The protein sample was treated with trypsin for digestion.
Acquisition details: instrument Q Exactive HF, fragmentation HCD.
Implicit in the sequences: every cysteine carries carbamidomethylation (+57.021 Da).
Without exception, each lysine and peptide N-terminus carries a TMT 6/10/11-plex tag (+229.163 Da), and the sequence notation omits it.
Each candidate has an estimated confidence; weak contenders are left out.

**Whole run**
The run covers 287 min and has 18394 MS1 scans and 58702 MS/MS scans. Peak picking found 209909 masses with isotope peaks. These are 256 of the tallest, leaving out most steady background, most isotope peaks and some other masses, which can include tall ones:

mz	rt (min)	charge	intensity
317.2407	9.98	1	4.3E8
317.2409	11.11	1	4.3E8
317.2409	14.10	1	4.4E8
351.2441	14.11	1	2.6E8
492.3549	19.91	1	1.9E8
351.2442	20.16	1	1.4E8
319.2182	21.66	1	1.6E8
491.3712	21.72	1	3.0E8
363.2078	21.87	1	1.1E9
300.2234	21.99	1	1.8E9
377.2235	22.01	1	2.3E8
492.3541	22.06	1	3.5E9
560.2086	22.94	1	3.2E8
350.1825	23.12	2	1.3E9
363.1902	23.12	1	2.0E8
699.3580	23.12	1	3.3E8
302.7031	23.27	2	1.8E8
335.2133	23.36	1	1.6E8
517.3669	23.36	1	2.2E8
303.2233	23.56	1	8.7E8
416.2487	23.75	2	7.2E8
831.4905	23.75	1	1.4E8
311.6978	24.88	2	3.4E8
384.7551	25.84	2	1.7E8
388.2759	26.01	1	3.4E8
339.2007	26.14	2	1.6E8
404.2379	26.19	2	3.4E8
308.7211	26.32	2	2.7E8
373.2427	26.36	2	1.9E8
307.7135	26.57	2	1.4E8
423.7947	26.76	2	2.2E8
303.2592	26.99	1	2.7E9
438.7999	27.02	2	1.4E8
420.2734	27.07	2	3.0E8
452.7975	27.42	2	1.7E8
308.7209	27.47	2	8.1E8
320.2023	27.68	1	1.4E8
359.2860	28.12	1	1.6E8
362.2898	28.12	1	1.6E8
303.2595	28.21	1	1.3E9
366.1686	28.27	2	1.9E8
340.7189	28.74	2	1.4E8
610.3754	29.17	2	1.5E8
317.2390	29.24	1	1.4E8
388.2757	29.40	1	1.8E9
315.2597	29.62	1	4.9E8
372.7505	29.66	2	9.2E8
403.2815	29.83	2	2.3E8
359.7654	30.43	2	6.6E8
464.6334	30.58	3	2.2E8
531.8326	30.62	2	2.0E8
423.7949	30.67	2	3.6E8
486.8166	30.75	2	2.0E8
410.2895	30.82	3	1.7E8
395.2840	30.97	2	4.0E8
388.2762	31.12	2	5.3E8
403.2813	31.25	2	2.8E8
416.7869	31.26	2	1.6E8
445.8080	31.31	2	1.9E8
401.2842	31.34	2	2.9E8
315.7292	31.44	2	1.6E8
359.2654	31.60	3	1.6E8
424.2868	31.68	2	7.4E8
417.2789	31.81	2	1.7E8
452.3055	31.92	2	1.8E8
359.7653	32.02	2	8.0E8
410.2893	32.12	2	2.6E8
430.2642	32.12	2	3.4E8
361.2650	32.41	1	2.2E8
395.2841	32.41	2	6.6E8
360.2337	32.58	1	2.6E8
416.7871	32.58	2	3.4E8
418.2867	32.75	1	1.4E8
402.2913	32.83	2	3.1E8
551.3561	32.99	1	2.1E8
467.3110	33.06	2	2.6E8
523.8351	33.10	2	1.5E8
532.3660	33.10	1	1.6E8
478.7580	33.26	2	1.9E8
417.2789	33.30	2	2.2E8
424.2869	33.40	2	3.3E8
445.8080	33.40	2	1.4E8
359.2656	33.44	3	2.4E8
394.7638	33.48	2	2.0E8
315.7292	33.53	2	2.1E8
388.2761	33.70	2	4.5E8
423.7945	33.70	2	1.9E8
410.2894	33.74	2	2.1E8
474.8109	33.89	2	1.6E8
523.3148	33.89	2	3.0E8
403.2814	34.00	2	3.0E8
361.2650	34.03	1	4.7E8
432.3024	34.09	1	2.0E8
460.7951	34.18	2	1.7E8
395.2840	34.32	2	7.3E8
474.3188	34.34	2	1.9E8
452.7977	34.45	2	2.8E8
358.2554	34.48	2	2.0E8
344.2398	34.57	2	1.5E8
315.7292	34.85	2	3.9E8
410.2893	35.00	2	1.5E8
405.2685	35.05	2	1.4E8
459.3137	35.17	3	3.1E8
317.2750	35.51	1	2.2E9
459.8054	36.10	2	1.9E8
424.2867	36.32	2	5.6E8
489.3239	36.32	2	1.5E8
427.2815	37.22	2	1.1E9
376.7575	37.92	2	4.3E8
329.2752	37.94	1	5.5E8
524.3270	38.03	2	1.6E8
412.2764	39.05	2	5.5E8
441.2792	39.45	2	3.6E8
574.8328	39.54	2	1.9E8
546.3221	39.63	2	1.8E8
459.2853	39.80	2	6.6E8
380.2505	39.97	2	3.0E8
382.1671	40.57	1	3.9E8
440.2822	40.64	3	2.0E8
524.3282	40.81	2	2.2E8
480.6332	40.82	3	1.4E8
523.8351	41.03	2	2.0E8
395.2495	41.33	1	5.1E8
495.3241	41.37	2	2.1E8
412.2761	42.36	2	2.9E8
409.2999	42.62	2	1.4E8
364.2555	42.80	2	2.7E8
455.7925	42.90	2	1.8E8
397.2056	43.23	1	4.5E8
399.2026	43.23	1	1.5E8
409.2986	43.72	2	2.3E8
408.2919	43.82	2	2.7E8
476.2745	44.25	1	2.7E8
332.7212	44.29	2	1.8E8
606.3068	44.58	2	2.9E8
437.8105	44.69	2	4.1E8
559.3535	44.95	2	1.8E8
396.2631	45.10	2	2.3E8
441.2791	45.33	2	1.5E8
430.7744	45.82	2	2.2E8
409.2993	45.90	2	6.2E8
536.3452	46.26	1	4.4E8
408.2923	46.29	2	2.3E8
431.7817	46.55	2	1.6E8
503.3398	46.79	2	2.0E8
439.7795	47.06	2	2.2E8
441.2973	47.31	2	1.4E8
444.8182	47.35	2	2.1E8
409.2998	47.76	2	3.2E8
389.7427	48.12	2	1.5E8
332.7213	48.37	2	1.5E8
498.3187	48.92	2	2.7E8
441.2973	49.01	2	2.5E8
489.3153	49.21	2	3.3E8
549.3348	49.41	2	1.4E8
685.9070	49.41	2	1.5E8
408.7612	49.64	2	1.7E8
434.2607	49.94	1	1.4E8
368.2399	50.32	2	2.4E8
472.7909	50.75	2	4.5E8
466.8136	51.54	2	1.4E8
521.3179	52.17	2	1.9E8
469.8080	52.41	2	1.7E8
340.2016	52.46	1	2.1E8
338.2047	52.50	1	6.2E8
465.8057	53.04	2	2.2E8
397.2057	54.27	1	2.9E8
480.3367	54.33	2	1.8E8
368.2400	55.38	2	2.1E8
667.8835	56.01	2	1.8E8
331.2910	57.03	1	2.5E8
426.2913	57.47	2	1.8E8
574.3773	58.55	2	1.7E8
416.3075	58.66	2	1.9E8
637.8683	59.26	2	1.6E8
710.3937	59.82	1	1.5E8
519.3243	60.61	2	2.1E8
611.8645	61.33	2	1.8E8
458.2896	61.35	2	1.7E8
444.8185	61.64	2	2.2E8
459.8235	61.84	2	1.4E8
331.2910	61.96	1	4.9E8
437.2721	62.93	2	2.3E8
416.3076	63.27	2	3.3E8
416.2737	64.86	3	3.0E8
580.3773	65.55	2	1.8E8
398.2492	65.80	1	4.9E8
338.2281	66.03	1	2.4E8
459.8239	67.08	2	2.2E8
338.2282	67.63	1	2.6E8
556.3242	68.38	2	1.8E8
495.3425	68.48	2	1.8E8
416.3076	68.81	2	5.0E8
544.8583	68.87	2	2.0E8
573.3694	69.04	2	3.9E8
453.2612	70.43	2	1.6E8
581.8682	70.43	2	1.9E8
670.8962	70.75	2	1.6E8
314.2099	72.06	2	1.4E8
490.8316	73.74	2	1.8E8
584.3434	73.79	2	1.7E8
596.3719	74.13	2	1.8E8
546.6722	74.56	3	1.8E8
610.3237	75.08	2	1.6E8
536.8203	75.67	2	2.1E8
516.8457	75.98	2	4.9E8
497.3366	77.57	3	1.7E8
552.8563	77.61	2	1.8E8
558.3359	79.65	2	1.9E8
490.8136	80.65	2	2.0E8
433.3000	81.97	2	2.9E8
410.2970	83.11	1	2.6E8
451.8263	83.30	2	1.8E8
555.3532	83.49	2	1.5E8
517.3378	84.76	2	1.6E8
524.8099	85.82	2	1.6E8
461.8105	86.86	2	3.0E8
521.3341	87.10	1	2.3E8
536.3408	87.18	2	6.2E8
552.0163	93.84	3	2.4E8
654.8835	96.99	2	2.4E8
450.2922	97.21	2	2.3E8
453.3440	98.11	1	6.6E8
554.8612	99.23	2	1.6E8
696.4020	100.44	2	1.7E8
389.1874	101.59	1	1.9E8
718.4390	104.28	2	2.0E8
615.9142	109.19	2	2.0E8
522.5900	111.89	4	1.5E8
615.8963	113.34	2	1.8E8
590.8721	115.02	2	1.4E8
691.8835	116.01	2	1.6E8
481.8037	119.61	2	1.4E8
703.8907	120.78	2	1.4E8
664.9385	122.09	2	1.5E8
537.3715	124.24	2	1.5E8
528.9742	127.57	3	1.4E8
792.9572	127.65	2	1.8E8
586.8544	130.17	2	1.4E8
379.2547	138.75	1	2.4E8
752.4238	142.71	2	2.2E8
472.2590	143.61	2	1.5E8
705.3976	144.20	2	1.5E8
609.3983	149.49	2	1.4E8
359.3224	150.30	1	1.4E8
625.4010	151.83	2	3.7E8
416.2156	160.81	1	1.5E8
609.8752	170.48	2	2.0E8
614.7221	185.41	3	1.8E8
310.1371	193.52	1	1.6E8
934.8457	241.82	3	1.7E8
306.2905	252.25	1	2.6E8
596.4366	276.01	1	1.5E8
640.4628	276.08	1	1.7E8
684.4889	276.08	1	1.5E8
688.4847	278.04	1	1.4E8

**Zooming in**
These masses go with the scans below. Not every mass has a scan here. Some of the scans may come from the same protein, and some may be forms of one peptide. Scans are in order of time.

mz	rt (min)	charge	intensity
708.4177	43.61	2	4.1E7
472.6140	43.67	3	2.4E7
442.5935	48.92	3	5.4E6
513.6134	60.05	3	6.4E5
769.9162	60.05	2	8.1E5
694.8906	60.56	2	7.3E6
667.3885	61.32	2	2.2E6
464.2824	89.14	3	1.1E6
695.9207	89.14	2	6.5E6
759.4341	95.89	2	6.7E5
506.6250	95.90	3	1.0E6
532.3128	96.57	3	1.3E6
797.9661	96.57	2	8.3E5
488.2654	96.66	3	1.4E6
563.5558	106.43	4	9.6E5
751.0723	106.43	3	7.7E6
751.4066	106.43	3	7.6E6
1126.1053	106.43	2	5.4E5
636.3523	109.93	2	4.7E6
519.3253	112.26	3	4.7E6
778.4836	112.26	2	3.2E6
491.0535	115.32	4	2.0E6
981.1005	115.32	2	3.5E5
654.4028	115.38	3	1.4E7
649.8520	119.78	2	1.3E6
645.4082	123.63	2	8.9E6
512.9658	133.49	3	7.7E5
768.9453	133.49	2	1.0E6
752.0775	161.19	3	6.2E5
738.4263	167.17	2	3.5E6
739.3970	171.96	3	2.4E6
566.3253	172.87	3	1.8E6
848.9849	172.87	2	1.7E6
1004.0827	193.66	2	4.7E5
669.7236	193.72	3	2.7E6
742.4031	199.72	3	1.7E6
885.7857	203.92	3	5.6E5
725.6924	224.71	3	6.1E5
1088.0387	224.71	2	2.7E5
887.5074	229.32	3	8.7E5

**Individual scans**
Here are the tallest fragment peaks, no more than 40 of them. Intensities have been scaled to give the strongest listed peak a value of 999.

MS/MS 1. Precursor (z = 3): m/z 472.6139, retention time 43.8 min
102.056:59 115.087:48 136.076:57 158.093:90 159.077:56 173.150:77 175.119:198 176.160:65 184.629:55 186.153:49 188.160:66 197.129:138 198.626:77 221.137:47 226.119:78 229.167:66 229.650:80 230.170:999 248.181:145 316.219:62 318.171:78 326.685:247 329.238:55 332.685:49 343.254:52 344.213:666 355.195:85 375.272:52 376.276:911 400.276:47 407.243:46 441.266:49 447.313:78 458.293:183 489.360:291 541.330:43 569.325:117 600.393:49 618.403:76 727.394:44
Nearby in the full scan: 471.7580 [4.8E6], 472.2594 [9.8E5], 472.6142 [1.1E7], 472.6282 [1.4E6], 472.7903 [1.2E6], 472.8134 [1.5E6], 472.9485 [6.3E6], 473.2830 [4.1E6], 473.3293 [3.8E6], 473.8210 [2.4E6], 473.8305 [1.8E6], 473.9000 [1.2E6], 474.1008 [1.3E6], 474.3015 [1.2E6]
What each peak is: [(102.056, "imm E"), (159.077, "int. TG"), (226.119, "int. PQ"), (230.170, "intact tag"), (316.219, "a1"), (344.213, "b1"), (376.276, "y1"), (441.266, "b2"), (489.360, "y2"), (541.330, "a3"), (569.325, "b3"), (600.393, "y3-18"), (618.403, "y3"), (727.394, "b5")]
Sequences that fit:
- NPQTGAEIK, 99%

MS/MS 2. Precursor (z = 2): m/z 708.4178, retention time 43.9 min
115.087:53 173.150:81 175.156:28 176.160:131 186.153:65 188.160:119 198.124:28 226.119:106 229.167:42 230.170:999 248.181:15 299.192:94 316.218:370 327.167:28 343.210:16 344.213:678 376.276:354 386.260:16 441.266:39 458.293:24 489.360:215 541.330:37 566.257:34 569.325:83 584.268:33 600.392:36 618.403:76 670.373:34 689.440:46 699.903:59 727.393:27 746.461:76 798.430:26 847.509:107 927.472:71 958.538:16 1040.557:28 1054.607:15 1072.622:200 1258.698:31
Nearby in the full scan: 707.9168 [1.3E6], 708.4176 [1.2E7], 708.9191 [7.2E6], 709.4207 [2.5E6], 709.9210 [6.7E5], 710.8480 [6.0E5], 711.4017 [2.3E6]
Same neutral mass as scan 1, at another charge and at about the same time. The peaks in common include scan 1's b1, b2, b3, b5, y1, y2 and y3.
What each peak is: [(198.124, "int. PQ-28"), (226.119, "int. PQ"), (230.170, "intact tag"), (316.218, "a1"), (327.167, "int. PQT"), (344.213, "b1"), (376.276, "y1"), (441.266, "b2"), (489.360, "y2"), (541.330, "a3"), (569.325, "b3"), (584.268, "int. PQTGAE"), (600.392, "y3-18"), (618.403, "y3"), (670.373, "b4"), (689.440, "y4"), (699.903, "precursor-17^2+"), (727.393, "b5"), (746.461, "y5"), (798.430, "b6"), (847.509, "y6"), (927.472, "b7"), (958.538, "y7-17"), (1040.557, "b8"), (1054.607, "y8-18"), (1072.622, "y8")]
Sequences that fit:
- NPQTGAEIK, 99%

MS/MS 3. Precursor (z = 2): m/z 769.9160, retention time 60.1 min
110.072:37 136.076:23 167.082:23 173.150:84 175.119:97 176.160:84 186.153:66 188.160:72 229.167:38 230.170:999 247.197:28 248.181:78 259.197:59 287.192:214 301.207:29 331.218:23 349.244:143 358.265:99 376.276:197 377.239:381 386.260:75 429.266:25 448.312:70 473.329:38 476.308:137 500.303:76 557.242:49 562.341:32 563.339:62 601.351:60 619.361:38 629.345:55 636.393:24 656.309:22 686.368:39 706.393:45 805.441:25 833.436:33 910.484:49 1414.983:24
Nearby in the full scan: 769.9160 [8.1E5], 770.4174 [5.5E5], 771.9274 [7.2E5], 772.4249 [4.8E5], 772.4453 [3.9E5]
What each peak is: [(230.170, "intact tag"), (259.197, "a1"), (287.192, "b1"), (358.265, "a2"), (376.276, "y1"), (386.260, "b2"), (500.303, "b3"), (562.341, "y3"), (601.351, "y4-18"), (619.361, "y4"), (629.345, "b4"), (686.368, "b5"), (706.393, "y5"), (805.441, "a6"), (833.436, "b6"), (910.484, "y7")]
Sequences that fit:
- GVNEGFSGGEK, 99%

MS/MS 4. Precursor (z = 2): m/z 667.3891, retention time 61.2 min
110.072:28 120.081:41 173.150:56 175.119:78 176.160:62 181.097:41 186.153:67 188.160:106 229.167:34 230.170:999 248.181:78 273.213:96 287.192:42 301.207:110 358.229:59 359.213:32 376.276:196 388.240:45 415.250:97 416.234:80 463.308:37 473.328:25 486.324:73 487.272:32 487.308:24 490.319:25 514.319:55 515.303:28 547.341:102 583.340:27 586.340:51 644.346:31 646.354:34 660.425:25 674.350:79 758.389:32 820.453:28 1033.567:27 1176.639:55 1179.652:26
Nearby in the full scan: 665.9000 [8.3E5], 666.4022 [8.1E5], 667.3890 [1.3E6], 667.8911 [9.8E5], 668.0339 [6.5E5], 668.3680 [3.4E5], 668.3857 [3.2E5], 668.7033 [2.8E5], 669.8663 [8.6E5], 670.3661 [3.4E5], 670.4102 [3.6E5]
What each peak is: [(230.170, "intact tag"), (273.213, "a1"), (301.207, "b1"), (358.229, "b2"), (376.276, "y1"), (415.250, "b3"), (486.324, "a4"), (490.319, "y2"), (514.319, "b4"), (547.341, "y3"), (646.354, "a5"), (660.425, "y4"), (674.350, "b5"), (820.453, "y5"), (1033.567, "y8")]
Sequences that fit:
- AGGVCIGNK, 99%

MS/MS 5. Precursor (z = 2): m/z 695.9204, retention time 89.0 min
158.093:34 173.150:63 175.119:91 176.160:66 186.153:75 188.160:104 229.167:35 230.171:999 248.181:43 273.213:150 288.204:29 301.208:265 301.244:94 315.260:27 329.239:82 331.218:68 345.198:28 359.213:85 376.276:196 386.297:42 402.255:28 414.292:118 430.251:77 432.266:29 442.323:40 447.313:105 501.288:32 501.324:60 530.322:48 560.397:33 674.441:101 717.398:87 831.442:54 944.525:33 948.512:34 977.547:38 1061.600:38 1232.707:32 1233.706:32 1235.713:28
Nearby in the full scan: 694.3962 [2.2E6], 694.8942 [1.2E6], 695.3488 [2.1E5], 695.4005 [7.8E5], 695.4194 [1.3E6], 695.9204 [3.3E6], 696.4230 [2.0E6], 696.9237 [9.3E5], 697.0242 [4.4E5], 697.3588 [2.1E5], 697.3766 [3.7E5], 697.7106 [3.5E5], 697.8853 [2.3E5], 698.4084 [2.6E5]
What each peak is: [(230.171, "intact tag"), (273.213, "a1"), (301.208, "b1"), (376.276, "y1"), (386.297, "a2"), (414.292, "b2"), (447.313, "y2"), (501.324, "b3"), (560.397, "y3"), (674.441, "y4"), (717.398, "b5"), (831.442, "b6"), (944.525, "b7"), (977.547, "y7")]
Sequences that fit:
- ALSTDNLAK, 99%

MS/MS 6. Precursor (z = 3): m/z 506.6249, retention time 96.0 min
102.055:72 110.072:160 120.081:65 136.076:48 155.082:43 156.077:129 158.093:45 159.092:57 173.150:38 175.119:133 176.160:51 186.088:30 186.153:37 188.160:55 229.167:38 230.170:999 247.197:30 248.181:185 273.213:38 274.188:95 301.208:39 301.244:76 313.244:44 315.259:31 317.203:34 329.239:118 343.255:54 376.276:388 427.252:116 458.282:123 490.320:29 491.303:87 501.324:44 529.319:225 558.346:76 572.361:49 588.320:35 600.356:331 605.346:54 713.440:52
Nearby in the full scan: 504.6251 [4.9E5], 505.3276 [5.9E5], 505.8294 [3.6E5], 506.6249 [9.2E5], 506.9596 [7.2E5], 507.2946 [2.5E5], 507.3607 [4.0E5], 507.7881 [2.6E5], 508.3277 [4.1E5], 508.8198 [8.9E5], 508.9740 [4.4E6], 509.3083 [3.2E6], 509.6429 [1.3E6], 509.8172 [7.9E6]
What each peak is: [(102.055, "imm E"), (230.170, "intact tag"), (301.244, "a1"), (329.239, "b1"), (376.276, "y1"), (458.282, "b2"), (491.303, "y2"), (501.324, "a3"), (529.319, "b3"), (572.361, "a4"), (588.320, "y3-17"), (600.356, "b4"), (605.346, "y3"), (713.440, "b5")]
Sequences that fit:
- VEAALEANDK, 99%

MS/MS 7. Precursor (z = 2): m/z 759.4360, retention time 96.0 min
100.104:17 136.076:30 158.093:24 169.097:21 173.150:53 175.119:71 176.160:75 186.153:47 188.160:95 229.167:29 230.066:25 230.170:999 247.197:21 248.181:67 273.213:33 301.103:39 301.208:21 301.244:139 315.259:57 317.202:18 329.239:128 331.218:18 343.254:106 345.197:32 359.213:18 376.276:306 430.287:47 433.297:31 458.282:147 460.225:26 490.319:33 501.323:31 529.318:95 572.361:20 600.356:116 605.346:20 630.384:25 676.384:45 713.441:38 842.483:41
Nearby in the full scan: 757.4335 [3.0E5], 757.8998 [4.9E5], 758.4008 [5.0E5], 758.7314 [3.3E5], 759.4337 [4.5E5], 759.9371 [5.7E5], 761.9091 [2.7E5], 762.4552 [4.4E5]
Same neutral mass as scan 6, at another charge and at about the same time. Recurring here: scan 6's b1, b2, b3, b4, b5, y1 and y3.
What each peak is: [(230.170, "intact tag"), (301.244, "a1"), (329.239, "b1"), (376.276, "y1"), (430.287, "a2"), (458.282, "b2"), (501.323, "a3"), (529.318, "b3"), (572.361, "a4"), (600.356, "b4"), (605.346, "y3"), (676.384, "y4"), (713.441, "b5"), (842.483, "b6")]
Sequences that fit:
- VEAALEANDK, 99%

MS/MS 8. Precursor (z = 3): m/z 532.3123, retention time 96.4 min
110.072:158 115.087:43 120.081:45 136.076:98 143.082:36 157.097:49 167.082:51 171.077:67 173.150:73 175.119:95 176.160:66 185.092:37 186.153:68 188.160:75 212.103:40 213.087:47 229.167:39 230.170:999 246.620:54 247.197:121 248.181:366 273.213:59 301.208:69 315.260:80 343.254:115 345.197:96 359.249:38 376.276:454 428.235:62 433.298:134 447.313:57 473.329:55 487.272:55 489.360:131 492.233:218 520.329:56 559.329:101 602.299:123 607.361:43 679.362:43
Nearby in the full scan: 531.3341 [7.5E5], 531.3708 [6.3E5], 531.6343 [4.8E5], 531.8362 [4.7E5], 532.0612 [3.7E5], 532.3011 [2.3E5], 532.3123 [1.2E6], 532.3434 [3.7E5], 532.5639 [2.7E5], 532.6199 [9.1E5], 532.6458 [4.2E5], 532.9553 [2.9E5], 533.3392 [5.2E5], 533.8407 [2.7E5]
What each peak is: [(136.076, "imm Y"), (230.170, "intact tag"), (273.213, "a1"), (301.208, "b1"), (359.249, "y1-17"), (376.276, "y1"), (433.298, "y2"), (520.329, "y3"), (607.361, "y4"), (679.362, "b4")]
Sequences that fit:
- AYNTVIPSSGK, 99%

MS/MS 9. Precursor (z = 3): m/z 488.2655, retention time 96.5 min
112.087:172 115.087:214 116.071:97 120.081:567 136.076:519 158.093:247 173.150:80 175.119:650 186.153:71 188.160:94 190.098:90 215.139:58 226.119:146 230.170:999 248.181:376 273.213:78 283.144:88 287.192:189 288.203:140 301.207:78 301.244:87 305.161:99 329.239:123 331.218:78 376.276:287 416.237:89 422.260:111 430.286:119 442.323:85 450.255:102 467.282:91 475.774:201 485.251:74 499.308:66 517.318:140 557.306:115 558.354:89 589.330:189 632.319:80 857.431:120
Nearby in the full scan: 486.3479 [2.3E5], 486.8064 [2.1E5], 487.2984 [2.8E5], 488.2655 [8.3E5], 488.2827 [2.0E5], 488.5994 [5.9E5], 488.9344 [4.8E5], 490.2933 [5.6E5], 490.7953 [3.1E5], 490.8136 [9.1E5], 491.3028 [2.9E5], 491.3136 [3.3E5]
What each peak is: [(112.087, "imm R-17"), (120.081, "imm F"), (136.076, "imm Y"), (158.093, "y1-17"), (175.119, "y1"), (226.119, "int. PQ"), (230.170, "intact tag"), (287.192, "b1"), (305.161, "y2-17"), (416.237, "b5^2+"), (422.260, "a2"), (450.255, "b2"), (485.251, "y3"), (589.330, "b3-17"), (632.319, "y4"), (857.431, "y6")]
Sequences that fit:
- GYRPQFYFR, 99%

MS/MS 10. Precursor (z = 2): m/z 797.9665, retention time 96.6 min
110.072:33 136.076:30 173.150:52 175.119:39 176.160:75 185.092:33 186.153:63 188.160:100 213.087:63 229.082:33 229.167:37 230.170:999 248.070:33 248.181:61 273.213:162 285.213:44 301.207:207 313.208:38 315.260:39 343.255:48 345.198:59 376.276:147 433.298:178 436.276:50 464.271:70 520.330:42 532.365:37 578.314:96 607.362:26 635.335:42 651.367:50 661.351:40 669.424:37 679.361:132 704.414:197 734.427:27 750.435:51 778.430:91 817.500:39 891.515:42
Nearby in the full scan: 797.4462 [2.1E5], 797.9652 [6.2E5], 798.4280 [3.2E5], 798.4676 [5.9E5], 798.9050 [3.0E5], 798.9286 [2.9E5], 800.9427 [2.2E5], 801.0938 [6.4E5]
The same neutral mass as scan 8, in a different charge state and at about the same time. The peaks in common include scan 8's b1, b4, y1, y2, y3 and y4.
What each peak is: [(136.076, "imm Y"), (185.092, "int. PS"), (230.170, "intact tag"), (273.213, "a1"), (301.207, "b1"), (376.276, "y1"), (433.298, "y2"), (436.276, "a2"), (464.271, "b2"), (520.330, "y3"), (578.314, "b3"), (607.362, "y4"), (651.367, "a4"), (661.351, "b4-18"), (679.361, "b4"), (704.414, "y5"), (750.435, "a5"), (778.430, "b5"), (817.500, "y6"), (891.515, "b6")]
Sequences that fit:
- AYNTVIPSSGK, 99%

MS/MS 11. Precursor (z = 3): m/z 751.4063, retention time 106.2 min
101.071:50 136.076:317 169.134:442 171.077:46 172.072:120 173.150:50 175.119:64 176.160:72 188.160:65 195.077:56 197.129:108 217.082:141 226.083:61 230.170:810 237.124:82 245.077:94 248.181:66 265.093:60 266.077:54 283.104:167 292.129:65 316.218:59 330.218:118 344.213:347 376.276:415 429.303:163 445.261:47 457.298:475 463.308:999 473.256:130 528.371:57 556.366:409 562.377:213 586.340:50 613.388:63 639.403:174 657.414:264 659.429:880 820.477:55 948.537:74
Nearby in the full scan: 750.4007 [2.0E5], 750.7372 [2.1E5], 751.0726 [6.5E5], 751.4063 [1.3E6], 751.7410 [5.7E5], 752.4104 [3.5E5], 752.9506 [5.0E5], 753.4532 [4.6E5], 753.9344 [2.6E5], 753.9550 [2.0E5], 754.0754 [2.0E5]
What each peak is: [(101.071, "imm Q"), (136.076, "imm Y"), (169.134, "int. PV-28"), (172.072, "int. NG"), (197.129, "int. PV"), (217.082, "int. TD"), (230.170, "intact tag"), (245.077, "int. DE"), (292.129, "int. YQ"), (316.218, "a1"), (330.218, "y4^2+"), (344.213, "b1"), (376.276, "y1"), (429.303, "a2"), (457.298, "b2"), (463.308, "y2"), (528.371, "a3"), (556.366, "b3"), (562.377, "y3"), (639.403, "b4-18"), (657.414, "b4"), (659.429, "y4"), (820.477, "b5"), (948.537, "b6")]
Sequences that fit:
- NLVTYQTDENGQPVSK with an M+1 precursor, 98%

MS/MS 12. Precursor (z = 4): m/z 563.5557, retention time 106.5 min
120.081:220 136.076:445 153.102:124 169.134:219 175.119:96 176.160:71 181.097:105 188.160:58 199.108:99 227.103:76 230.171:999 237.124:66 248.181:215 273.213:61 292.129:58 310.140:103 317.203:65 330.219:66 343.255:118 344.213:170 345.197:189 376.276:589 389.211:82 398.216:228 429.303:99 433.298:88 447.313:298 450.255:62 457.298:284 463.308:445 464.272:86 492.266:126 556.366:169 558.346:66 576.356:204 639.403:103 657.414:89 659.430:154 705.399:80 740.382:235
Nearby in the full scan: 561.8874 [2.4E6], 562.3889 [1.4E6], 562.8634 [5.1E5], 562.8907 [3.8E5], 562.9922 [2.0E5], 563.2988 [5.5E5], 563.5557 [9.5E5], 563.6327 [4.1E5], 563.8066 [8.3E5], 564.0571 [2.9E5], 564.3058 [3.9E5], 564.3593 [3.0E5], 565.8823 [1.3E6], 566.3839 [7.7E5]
What each peak is: [(136.076, "imm Y"), (230.171, "intact tag"), (330.219, "y4^2+"), (344.213, "b1"), (376.276, "y1"), (429.303, "a2"), (457.298, "b2"), (463.308, "y2"), (556.366, "b3"), (639.403, "b4-18"), (657.414, "b4"), (659.430, "y4")]
Sequences that fit:
- NLVTYQTDENGQPVSK, 90%

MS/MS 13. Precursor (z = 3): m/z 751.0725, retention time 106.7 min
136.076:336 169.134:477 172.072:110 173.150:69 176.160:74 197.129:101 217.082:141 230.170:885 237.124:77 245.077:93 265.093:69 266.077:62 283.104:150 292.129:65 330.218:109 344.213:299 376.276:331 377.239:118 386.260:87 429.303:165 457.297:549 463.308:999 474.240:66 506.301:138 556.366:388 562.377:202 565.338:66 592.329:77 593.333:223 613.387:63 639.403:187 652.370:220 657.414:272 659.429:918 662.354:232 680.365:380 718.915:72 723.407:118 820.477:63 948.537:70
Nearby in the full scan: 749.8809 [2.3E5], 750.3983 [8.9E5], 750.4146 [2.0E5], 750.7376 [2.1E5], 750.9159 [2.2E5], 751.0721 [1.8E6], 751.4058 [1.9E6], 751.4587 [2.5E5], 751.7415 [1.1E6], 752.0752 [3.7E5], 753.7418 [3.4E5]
Same neutral mass as scan 12, in a different charge state and at about the same time. Recurring here: that scan's b1, b2, b3, b4, y1, y2, y4 and y4^2+.
What each peak is: [(136.076, "imm Y"), (169.134, "int. PV-28"), (172.072, "int. NG"), (197.129, "int. PV"), (217.082, "int. TD"), (230.170, "intact tag"), (245.077, "int. DE"), (292.129, "int. YQ"), (330.218, "y4^2+"), (344.213, "b1"), (376.276, "y1"), (429.303, "a2"), (457.297, "b2"), (463.308, "y2"), (556.366, "b3"), (562.377, "y3"), (639.403, "b4-18"), (657.414, "b4"), (659.429, "y4"), (820.477, "b5"), (948.537, "b6")]
Sequences that fit:
- NLVTYQTDENGQPVSK, 99%

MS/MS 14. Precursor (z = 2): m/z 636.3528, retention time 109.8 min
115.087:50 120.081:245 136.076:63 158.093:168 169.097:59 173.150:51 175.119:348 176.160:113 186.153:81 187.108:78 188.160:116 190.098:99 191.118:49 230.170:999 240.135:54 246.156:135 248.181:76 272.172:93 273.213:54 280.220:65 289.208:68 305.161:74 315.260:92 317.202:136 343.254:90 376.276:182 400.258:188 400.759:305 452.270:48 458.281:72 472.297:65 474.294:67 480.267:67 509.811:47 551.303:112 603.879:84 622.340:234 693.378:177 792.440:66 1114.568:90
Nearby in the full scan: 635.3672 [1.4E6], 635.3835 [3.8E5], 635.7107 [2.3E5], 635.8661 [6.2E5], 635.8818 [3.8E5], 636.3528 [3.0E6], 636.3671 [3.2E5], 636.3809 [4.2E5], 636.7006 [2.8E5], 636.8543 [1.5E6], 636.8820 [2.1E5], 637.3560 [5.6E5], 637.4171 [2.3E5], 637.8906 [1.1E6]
What each peak is: [(120.081, "imm F"), (136.076, "imm Y"), (158.093, "y1-17"), (175.119, "y1"), (230.170, "intact tag"), (289.208, "a1"), (305.161, "y2-17"), (317.202, "b1"), (452.270, "a2"), (480.267, "b2"), (551.303, "b3"), (622.340, "b4"), (693.378, "b5"), (792.440, "b6")]
Sequences that fit:
- SYAAAVSAFR, 99%

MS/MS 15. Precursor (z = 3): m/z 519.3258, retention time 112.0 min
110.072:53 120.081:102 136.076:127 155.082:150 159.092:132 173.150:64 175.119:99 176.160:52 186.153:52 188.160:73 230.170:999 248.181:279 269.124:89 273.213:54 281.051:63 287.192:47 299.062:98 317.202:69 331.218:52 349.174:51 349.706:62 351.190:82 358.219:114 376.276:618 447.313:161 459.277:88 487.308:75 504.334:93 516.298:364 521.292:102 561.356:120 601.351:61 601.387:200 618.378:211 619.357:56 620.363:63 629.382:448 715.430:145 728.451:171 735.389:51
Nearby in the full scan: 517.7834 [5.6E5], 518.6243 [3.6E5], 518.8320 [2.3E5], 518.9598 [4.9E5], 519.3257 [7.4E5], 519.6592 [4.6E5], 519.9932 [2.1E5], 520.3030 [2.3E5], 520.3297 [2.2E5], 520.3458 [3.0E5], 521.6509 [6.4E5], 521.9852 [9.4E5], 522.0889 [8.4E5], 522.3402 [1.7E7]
What each peak is: [(155.082, "int. PG"), (230.170, "intact tag"), (269.124, "int. PGN"), (331.218, "b1"), (349.706, "y5-17^2+"), (358.219, "y5^2+"), (376.276, "y1"), (447.313, "y2"), (459.277, "b3"), (516.298, "b4"), (561.356, "y3"), (601.351, "y4-17"), (601.387, "a5"), (618.378, "y4"), (629.382, "b5"), (715.430, "y5"), (728.451, "b6")]
Sequences that fit:
- TAGGIVLPGNAK, 99%

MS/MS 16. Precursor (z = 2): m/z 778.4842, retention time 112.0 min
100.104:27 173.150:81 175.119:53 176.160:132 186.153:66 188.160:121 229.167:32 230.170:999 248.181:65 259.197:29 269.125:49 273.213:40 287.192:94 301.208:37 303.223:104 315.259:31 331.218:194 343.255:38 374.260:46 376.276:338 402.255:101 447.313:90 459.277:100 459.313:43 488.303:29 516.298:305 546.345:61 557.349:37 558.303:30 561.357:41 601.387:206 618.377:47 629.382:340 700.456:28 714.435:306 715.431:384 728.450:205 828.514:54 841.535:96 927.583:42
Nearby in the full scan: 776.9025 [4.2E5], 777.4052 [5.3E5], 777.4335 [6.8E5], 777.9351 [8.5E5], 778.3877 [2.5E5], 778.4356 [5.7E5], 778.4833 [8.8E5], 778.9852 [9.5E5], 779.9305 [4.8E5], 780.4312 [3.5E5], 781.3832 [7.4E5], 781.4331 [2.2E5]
Same neutral mass as scan 15, at another charge and at about the same time. The peaks in common include that scan's b4, b5, b6, y1, y2, y3, y4 and y5.
What each peak is: [(230.170, "intact tag"), (269.125, "int. PGN"), (303.223, "a1"), (331.218, "b1"), (374.260, "a2"), (376.276, "y1"), (402.255, "b2"), (447.313, "y2"), (459.277, "b3"), (488.303, "a4"), (516.298, "b4"), (561.357, "y3"), (601.387, "a5"), (618.377, "y4"), (629.382, "b5"), (700.456, "a6"), (715.431, "y5"), (728.450, "b6"), (828.514, "y6"), (841.535, "b7"), (927.583, "y7")]
Sequences that fit:
- TAGGIVLPGNAK, 99%

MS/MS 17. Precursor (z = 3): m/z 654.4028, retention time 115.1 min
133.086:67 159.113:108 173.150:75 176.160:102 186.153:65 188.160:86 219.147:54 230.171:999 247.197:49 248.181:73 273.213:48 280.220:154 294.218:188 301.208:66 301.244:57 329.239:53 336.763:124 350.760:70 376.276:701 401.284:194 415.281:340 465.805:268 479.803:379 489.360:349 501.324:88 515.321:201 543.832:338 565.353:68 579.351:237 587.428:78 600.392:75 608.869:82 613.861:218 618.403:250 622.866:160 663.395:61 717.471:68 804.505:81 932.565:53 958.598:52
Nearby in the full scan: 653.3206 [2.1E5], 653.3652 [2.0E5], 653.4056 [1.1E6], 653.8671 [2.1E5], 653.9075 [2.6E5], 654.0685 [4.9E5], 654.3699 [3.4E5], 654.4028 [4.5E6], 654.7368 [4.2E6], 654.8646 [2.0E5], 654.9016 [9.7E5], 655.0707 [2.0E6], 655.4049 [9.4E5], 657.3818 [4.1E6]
What each peak is: [(230.171, "intact tag"), (294.218, "b1^2+"), (350.760, "b2^2+"), (376.276, "y1"), (415.281, "b3^2+"), (479.803, "b4^2+"), (489.360, "y2"), (515.321, "b5^2+"), (543.832, "b6^2+"), (579.351, "b7^2+"), (587.428, "b1"), (600.392, "y3-18"), (613.861, "b8-18^2+"), (618.403, "y3"), (622.866, "b8^2+"), (663.395, "b9-18^2+"), (717.471, "y4"), (804.505, "y5"), (932.565, "y7"), (958.598, "b4")]
Sequences that fit:
- KLEEAGASVELK, 99%

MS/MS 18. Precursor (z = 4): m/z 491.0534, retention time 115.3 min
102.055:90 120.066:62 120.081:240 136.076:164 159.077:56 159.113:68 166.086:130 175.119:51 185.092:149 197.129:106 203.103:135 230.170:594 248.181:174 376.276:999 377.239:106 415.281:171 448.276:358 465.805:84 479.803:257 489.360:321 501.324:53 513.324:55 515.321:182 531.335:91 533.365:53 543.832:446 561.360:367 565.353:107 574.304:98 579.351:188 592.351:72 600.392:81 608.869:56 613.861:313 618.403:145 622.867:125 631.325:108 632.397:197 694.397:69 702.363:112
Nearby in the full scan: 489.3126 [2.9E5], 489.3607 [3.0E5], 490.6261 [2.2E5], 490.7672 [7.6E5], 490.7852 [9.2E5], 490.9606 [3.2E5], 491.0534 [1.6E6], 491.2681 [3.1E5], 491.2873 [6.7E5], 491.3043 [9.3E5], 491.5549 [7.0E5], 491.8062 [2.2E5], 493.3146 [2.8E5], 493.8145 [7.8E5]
The same neutral mass as scan 17, in a different charge state and at about the same time. Recurring here: scan 17's b4^2+, b5^2+, b6^2+, b7^2+, b8^2+, y1, y2 and y3.
What each peak is: [(102.055, "imm E"), (159.077, "int. AS"), (230.170, "intact tag"), (376.276, "y1"), (415.281, "b3^2+"), (479.803, "b4^2+"), (489.360, "y2"), (515.321, "b5^2+"), (543.832, "b6^2+"), (579.351, "b7^2+"), (600.392, "y3-18"), (613.861, "b8-18^2+"), (618.403, "y3"), (622.867, "b8^2+")]
Sequences that fit:
- KLEEAGASVELK, 99%

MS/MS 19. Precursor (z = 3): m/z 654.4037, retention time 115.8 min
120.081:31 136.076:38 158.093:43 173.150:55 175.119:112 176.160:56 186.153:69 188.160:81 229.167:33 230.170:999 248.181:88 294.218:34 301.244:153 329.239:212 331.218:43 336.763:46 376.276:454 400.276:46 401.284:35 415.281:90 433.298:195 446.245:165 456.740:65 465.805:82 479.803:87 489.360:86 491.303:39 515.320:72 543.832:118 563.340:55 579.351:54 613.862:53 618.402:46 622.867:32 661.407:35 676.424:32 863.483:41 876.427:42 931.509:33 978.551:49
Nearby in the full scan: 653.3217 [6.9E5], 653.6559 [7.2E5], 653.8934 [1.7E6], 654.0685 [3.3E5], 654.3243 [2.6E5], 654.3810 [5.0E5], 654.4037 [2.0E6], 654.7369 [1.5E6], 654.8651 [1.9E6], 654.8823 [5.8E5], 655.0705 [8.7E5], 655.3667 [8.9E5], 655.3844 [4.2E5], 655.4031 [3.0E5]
The same precursor as scan 17. Recurring here: scan 17's b4^2+, b5^2+, b6^2+, b7^2+, b8^2+, y1, y2 and y3.
What each peak is: [(230.170, "intact tag"), (294.218, "b1^2+"), (376.276, "y1"), (415.281, "b3^2+"), (479.803, "b4^2+"), (489.360, "y2"), (515.320, "b5^2+"), (543.832, "b6^2+"), (579.351, "b7^2+"), (613.862, "b8-18^2+"), (618.402, "y3"), (622.867, "b8^2+")]
Sequences that fit:
- KLEEAGASVELK, 99%

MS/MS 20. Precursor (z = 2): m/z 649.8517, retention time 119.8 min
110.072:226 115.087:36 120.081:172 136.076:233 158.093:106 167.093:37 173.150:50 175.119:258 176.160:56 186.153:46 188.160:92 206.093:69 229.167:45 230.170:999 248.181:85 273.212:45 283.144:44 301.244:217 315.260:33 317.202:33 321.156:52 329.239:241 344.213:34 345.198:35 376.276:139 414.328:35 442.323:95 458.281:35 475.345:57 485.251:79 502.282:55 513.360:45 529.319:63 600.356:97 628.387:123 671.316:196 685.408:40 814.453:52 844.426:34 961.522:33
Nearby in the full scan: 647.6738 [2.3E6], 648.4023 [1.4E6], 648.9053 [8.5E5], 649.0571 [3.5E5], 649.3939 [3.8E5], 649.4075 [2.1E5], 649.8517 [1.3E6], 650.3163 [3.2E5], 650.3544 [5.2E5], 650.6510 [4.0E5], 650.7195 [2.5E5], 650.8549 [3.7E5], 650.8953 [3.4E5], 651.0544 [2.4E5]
What each peak is: [(120.081, "imm F"), (136.076, "imm Y"), (158.093, "y1-17"), (175.119, "y1"), (230.170, "intact tag"), (301.244, "a1"), (321.156, "y2-17"), (329.239, "b1"), (414.328, "a2"), (442.323, "b2"), (485.251, "y3"), (513.360, "b3"), (628.387, "b4"), (671.316, "y5"), (685.408, "b5"), (814.453, "b6"), (961.522, "b7")]
Sequences that fit:
- VLADGEFYR, 99%

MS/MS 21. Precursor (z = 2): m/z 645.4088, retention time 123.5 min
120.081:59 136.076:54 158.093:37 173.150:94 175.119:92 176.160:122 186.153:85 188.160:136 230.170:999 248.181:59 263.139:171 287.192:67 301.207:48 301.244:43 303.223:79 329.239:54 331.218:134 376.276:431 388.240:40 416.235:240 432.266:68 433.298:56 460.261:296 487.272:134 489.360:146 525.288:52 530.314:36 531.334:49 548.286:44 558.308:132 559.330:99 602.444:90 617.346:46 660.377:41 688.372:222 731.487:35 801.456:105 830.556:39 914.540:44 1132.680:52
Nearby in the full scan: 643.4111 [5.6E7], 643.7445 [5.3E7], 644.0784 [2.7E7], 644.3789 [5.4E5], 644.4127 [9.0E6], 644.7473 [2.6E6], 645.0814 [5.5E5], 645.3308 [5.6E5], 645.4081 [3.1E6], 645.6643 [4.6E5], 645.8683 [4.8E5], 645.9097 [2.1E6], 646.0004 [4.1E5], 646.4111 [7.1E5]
What each peak is: [(230.170, "intact tag"), (303.223, "a1"), (331.218, "b1"), (376.276, "y1"), (432.266, "a2"), (460.261, "b2"), (489.360, "y2"), (531.334, "a3"), (559.330, "b3"), (602.444, "y3"), (660.377, "a4"), (688.372, "b4"), (731.487, "y4"), (801.456, "b5"), (830.556, "y5"), (914.540, "b6")]
Sequences that fit:
- TEVELLK, 99%

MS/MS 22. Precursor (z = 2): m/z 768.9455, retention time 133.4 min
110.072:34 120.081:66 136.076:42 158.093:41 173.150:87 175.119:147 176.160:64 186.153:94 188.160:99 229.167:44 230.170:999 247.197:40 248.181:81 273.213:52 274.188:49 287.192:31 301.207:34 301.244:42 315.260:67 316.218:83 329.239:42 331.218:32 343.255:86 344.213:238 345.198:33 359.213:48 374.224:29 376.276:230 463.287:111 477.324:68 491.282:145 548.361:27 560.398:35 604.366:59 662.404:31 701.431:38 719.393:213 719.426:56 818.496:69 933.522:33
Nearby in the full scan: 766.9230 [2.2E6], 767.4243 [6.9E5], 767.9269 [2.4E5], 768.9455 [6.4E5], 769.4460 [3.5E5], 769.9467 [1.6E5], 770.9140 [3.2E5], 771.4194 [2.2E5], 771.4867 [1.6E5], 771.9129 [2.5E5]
What each peak is: [(120.081, "imm F"), (230.170, "intact tag"), (316.218, "a1"), (344.213, "b1"), (376.276, "y1"), (463.287, "a2"), (477.324, "y2"), (491.282, "b2"), (548.361, "y3"), (604.366, "b3"), (662.404, "y5"), (719.393, "b4"), (719.426, "y6"), (818.496, "y7"), (933.522, "y8")]
Sequences that fit:
- NFLDVGGGATK, 99%

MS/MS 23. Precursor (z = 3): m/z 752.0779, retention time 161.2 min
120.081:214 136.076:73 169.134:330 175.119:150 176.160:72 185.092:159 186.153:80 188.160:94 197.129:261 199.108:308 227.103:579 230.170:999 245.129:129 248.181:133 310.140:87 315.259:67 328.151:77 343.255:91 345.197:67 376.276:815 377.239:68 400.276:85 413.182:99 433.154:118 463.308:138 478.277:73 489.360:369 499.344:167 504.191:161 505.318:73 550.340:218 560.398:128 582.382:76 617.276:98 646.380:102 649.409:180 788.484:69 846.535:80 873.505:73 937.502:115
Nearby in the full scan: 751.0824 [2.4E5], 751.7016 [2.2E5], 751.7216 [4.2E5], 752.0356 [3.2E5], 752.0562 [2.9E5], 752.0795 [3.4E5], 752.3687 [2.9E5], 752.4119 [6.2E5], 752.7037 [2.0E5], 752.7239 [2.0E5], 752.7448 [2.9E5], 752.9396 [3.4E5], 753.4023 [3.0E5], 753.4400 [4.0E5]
What each peak is: [(120.081, "imm F"), (230.170, "intact tag"), (310.140, "int. PET-18"), (315.259, "a1"), (328.151, "int. PET"), (343.255, "b1"), (376.276, "y1"), (400.276, "b2"), (489.360, "y2"), (499.344, "b3"), (560.398, "y3"), (582.382, "b4-64"), (646.380, "b4"), (788.484, "y6"), (873.505, "b7-64"), (937.502, "b7")]
Sequences that fit:
- IGVM[Oxidation]FGSPETTTGGNALK, 99%

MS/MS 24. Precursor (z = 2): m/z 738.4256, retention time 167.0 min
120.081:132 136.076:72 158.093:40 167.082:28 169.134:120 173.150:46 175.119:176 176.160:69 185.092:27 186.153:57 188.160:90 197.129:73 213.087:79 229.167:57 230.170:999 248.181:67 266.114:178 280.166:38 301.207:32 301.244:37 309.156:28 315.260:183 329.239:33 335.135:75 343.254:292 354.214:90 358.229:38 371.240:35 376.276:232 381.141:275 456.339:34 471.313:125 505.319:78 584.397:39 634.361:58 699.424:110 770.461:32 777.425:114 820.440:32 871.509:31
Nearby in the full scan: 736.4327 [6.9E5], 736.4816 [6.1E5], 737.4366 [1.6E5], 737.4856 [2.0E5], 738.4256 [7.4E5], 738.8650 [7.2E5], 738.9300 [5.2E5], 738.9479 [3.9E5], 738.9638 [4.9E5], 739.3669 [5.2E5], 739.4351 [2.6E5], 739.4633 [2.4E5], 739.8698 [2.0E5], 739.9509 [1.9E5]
What each peak is: [(120.081, "imm F"), (158.093, "y1-17"), (175.119, "y1"), (230.170, "intact tag"), (315.260, "a1"), (343.254, "b1"), (354.214, "y3-17"), (371.240, "y3"), (471.313, "b2"), (584.397, "b3"), (699.424, "b4"), (770.461, "b5"), (777.425, "y7"), (871.509, "b6")]
Sequences that fit:
- LQLDATFSPVR, 99%

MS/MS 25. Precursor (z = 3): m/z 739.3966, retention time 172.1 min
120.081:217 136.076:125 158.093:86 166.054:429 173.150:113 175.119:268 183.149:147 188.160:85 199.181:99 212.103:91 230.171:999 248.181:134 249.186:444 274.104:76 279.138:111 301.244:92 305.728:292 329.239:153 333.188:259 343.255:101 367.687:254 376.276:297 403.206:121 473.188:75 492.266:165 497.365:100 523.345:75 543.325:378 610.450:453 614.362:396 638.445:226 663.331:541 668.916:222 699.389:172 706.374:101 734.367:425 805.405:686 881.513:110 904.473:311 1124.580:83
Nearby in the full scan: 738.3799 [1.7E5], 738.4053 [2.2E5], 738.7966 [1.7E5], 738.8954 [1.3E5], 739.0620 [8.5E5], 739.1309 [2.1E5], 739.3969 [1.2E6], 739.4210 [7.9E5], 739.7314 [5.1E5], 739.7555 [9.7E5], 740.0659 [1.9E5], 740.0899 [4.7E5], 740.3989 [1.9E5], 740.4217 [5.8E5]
What each peak is: [(120.081, "imm F"), (158.093, "y1-17"), (175.119, "y1"), (230.171, "intact tag"), (333.188, "y3"), (492.266, "b2"), (543.325, "y5"), (614.362, "y6"), (663.331, "b4"), (706.374, "a5"), (734.367, "b5"), (805.405, "b6"), (904.473, "b7")]
Sequences that fit:
- FDGNAAVLLNNQDAPIGTR with an M+1 precursor, 99%

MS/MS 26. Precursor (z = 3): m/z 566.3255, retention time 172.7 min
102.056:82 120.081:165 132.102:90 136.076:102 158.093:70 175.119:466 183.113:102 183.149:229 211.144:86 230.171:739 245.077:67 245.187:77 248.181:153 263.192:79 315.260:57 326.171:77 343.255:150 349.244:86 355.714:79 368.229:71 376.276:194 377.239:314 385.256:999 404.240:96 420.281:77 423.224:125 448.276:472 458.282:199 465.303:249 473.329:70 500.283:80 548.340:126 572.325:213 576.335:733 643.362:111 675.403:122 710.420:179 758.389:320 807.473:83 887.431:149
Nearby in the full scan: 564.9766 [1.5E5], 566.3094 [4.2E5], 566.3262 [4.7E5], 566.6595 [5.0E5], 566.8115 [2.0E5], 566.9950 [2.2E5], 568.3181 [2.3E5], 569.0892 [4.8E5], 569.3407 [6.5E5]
What each peak is: [(120.081, "imm F"), (158.093, "y1-17"), (175.119, "y1"), (183.149, "int. PI-28"), (211.144, "int. PI"), (230.171, "intact tag"), (326.171, "int. PID"), (349.244, "a1"), (355.714, "y6^2+"), (368.229, "y3-17"), (377.239, "b1"), (385.256, "y3"), (404.240, "y7^2+"), (420.281, "a2"), (423.224, "int. PPID"), (448.276, "b2"), (500.283, "y4"), (548.340, "a3"), (576.335, "b3"), (675.403, "b4"), (710.420, "y6"), (807.473, "y7")]
Sequences that fit:
- FAQVTNPPIDPLR, 50%
- FAQVTNPPIDPIR, 50%

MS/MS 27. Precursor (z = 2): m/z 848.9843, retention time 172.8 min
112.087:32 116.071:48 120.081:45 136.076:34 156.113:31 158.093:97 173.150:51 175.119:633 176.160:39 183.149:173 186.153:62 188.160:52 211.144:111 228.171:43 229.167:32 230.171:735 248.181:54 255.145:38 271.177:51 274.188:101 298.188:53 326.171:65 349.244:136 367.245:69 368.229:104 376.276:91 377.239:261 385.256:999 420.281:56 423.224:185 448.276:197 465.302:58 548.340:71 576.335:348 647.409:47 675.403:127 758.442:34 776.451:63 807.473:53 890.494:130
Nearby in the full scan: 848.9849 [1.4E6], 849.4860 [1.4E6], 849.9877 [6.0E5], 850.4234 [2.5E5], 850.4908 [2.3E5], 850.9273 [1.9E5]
What each peak is: [(112.087, "imm R-17"), (120.081, "imm F"), (158.093, "y1-17"), (175.119, "y1"), (183.149, "int. PI-28"), (211.144, "int. PI"), (230.171, "intact tag"), (271.177, "y2-17"), (326.171, "int. PID"), (349.244, "a1"), (367.245, "y3-18"), (368.229, "y3-17"), (377.239, "b1"), (385.256, "y3"), (420.281, "a2"), (423.224, "int. PPID"), (448.276, "b2"), (548.340, "a3"), (576.335, "b3"), (647.409, "a4"), (675.403, "b4"), (758.442, "b5-18"), (776.451, "b5"), (807.473, "y7"), (890.494, "b6")]
Sequences that fit:
- FAQVTNPPIDPLR, 50%
- FAQVTNPPIDPIR, 50%

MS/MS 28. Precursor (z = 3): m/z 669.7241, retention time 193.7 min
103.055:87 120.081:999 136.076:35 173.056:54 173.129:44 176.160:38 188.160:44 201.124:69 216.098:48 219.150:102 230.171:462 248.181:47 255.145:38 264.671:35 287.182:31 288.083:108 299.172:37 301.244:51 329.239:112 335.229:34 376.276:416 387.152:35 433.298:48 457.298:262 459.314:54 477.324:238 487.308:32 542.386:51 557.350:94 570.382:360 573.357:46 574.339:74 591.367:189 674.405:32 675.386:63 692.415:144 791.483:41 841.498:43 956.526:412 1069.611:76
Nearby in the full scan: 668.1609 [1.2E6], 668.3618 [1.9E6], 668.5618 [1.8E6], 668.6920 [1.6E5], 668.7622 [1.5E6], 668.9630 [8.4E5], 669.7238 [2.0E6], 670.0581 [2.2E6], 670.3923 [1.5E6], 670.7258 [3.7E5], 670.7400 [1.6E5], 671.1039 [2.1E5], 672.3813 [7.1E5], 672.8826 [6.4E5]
What each peak is: [(120.081, "imm F"), (173.056, "int. GD"), (173.129, "int. VT-28"), (201.124, "int. VT"), (216.098, "int. TN"), (230.171, "intact tag"), (287.182, "y3-18^2+"), (288.083, "int. GDD"), (301.244, "a1"), (329.239, "b1"), (376.276, "y1"), (387.152, "int. VGDD"), (457.298, "b2"), (459.314, "y2-18"), (477.324, "y2"), (542.386, "a3"), (570.382, "b3"), (573.357, "y3-18"), (574.339, "y3-17"), (591.367, "y3"), (674.405, "y4-18"), (675.386, "y4-17"), (692.415, "y4"), (791.483, "y5"), (841.498, "b6"), (956.526, "b7"), (1069.611, "b8")]
Sequences that fit:
- VQLVGDDLFVTNTK, 99%

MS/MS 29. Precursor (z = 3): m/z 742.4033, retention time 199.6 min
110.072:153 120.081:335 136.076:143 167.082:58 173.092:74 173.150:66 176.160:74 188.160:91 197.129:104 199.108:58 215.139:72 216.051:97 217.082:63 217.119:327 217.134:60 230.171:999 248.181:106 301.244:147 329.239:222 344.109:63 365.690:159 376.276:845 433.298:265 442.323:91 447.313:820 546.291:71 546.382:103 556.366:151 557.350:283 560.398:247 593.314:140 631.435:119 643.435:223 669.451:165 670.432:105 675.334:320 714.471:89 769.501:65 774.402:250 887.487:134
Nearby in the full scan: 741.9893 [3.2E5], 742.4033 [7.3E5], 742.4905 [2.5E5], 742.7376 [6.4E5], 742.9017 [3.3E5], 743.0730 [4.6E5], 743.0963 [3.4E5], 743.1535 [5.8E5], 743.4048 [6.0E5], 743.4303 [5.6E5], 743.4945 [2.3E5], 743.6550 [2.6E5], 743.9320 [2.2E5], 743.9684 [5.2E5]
What each peak is: [(120.081, "imm F"), (173.092, "int. TA"), (197.129, "int. IT-18"), (215.139, "int. IT"), (217.082, "int. TD"), (230.171, "intact tag"), (301.244, "a1"), (329.239, "b1"), (376.276, "y1"), (447.313, "y2"), (546.291, "b3"), (560.398, "y3"), (631.435, "y4"), (675.334, "b4"), (774.402, "b5"), (887.487, "b6")]
Sequences that fit:
- VGCEVITATDGFDALAK, 99%

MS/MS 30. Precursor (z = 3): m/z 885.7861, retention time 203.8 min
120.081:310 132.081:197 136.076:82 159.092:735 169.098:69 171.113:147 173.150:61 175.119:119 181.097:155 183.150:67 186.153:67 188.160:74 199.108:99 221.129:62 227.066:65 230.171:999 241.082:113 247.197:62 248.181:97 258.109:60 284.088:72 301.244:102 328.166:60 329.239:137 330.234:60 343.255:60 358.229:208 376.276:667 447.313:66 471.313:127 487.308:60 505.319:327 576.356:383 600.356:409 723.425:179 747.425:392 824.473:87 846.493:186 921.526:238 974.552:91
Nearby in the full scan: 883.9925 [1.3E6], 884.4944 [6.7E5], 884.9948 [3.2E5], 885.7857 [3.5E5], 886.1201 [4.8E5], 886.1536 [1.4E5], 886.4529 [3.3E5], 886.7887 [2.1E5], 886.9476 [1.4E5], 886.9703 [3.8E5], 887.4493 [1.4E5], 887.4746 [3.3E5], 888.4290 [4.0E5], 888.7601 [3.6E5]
What each peak is: [(120.081, "imm F"), (159.092, "imm W"), (171.113, "int. PT-28"), (181.097, "int. PT-18"), (199.108, "int. PT"), (230.171, "intact tag"), (258.109, "int. QE"), (330.234, "a1"), (358.229, "b1"), (376.276, "y1"), (471.313, "b2"), (487.308, "y2-18"), (505.319, "y2"), (576.356, "y3"), (600.356, "b3"), (723.425, "y4"), (747.425, "b4"), (824.473, "y5"), (846.493, "b5"), (921.526, "y6"), (974.552, "b6")]
Sequences that fit:
- QIEFVQEDGASDWPTFAEK, 99%

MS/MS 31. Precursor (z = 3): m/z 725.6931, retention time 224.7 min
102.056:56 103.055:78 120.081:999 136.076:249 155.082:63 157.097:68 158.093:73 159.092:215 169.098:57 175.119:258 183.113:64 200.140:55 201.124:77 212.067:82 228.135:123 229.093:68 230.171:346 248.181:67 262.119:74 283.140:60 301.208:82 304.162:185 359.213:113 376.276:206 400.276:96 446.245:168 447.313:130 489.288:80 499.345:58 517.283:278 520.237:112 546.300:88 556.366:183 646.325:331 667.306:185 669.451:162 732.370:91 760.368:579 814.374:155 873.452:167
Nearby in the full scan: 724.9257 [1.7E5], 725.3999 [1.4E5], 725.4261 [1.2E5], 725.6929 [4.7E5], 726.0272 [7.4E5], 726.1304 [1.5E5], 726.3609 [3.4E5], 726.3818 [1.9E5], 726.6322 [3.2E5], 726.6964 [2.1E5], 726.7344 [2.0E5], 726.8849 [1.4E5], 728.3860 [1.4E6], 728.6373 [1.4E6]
What each peak is: [(102.056, "imm E"), (120.081, "imm F"), (158.093, "y1-17"), (175.119, "y1"), (200.140, "int. NL-28"), (228.135, "int. NL"), (229.093, "int. NN"), (230.171, "intact tag"), (262.119, "int. FN"), (304.162, "y2"), (359.213, "b1"), (446.245, "b2"), (489.288, "a3"), (517.283, "b3"), (520.237, "y4"), (646.325, "b4"), (667.306, "y5"), (732.370, "a5"), (760.368, "b5"), (814.374, "y6"), (873.452, "b6")]
Sequences that fit:
- ESAENLFNNLFFSEER, 99%

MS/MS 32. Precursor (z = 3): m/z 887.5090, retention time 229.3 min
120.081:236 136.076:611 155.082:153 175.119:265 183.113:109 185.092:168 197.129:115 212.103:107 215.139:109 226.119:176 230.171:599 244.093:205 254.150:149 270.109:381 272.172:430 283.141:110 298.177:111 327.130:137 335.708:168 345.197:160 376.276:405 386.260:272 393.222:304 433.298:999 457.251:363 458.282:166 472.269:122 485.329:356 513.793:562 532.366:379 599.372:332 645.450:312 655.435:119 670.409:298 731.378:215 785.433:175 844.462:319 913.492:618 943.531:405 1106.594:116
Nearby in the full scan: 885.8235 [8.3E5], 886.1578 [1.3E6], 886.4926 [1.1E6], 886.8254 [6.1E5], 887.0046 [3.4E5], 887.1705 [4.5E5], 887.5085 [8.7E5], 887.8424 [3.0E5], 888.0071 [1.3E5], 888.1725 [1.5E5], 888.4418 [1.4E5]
What each peak is: [(136.076, "imm Y"), (212.103, "int. GPG"), (230.171, "intact tag"), (254.150, "int. VGP"), (270.109, "int. PGD"), (327.130, "int. GPGD"), (376.276, "y1"), (433.298, "y2"), (458.282, "b2"), (532.366, "y3"), (645.450, "y4"), (731.378, "b5"), (844.462, "b6"), (943.531, "b7"), (1106.594, "b8")]
Sequences that fit:
- LDESGIVYIGAEVGPGDILVGK with an M+1 precursor, 90%

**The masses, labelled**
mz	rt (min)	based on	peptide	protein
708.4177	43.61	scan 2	NPQTGAEIK	-
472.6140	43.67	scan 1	NPQTGAEIK	-
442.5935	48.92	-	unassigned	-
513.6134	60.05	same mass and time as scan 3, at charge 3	GVNEGFSGGEK	-
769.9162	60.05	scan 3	GVNEGFSGGEK	-
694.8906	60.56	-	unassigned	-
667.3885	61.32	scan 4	AGGVCIGNK	-
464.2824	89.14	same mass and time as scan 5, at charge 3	ALSTDNLAK	-
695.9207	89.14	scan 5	ALSTDNLAK	-
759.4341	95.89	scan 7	VEAALEANDK	-
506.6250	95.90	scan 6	VEAALEANDK	-
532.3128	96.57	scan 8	AYNTVIPSSGK	-
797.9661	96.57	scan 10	AYNTVIPSSGK	-
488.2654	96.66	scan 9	GYRPQFYFR	-
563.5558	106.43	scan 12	NLVTYQTDENGQPVSK	-
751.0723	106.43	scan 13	NLVTYQTDENGQPVSK	-
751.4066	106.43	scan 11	NLVTYQTDENGQPVSK with an M+1 precursor	-
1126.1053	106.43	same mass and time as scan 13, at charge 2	NLVTYQTDENGQPVSK	-
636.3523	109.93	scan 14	SYAAAVSAFR	-
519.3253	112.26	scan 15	TAGGIVLPGNAK	-
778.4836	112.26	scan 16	TAGGIVLPGNAK	-
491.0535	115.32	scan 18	KLEEAGASVELK	-
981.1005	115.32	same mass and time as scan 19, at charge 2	KLEEAGASVELK	-
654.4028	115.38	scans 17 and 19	KLEEAGASVELK	-
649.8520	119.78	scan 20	VLADGEFYR	-
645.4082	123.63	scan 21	TEVELLK	-
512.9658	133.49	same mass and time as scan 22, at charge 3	NFLDVGGGATK	-
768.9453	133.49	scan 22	NFLDVGGGATK	-
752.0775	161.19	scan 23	IGVM[Oxidation]FGSPETTTGGNALK	-
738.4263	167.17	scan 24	LQLDATFSPVR	-
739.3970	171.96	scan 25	FDGNAAVLLNNQDAPIGTR with an M+1 precursor	-
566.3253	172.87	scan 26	FAQVTNPPIDPLR (I or L uncertain)	glutamate synthase (ferredoxin) (R1F876)
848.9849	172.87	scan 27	FAQVTNPPIDPLR (I or L uncertain)	glutamate synthase (ferredoxin) (R1F876)
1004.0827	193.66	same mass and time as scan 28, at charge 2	VQLVGDDLFVTNTK	-
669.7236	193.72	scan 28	VQLVGDDLFVTNTK	-
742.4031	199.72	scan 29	VGCEVITATDGFDALAK	-
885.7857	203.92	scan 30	QIEFVQEDGASDWPTFAEK	-
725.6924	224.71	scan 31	ESAENLFNNLFFSEER	-
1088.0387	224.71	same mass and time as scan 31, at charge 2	ESAENLFNNLFFSEER	-
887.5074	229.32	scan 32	LDESGIVYIGAEVGPGDILVGK with an M+1 precursor	-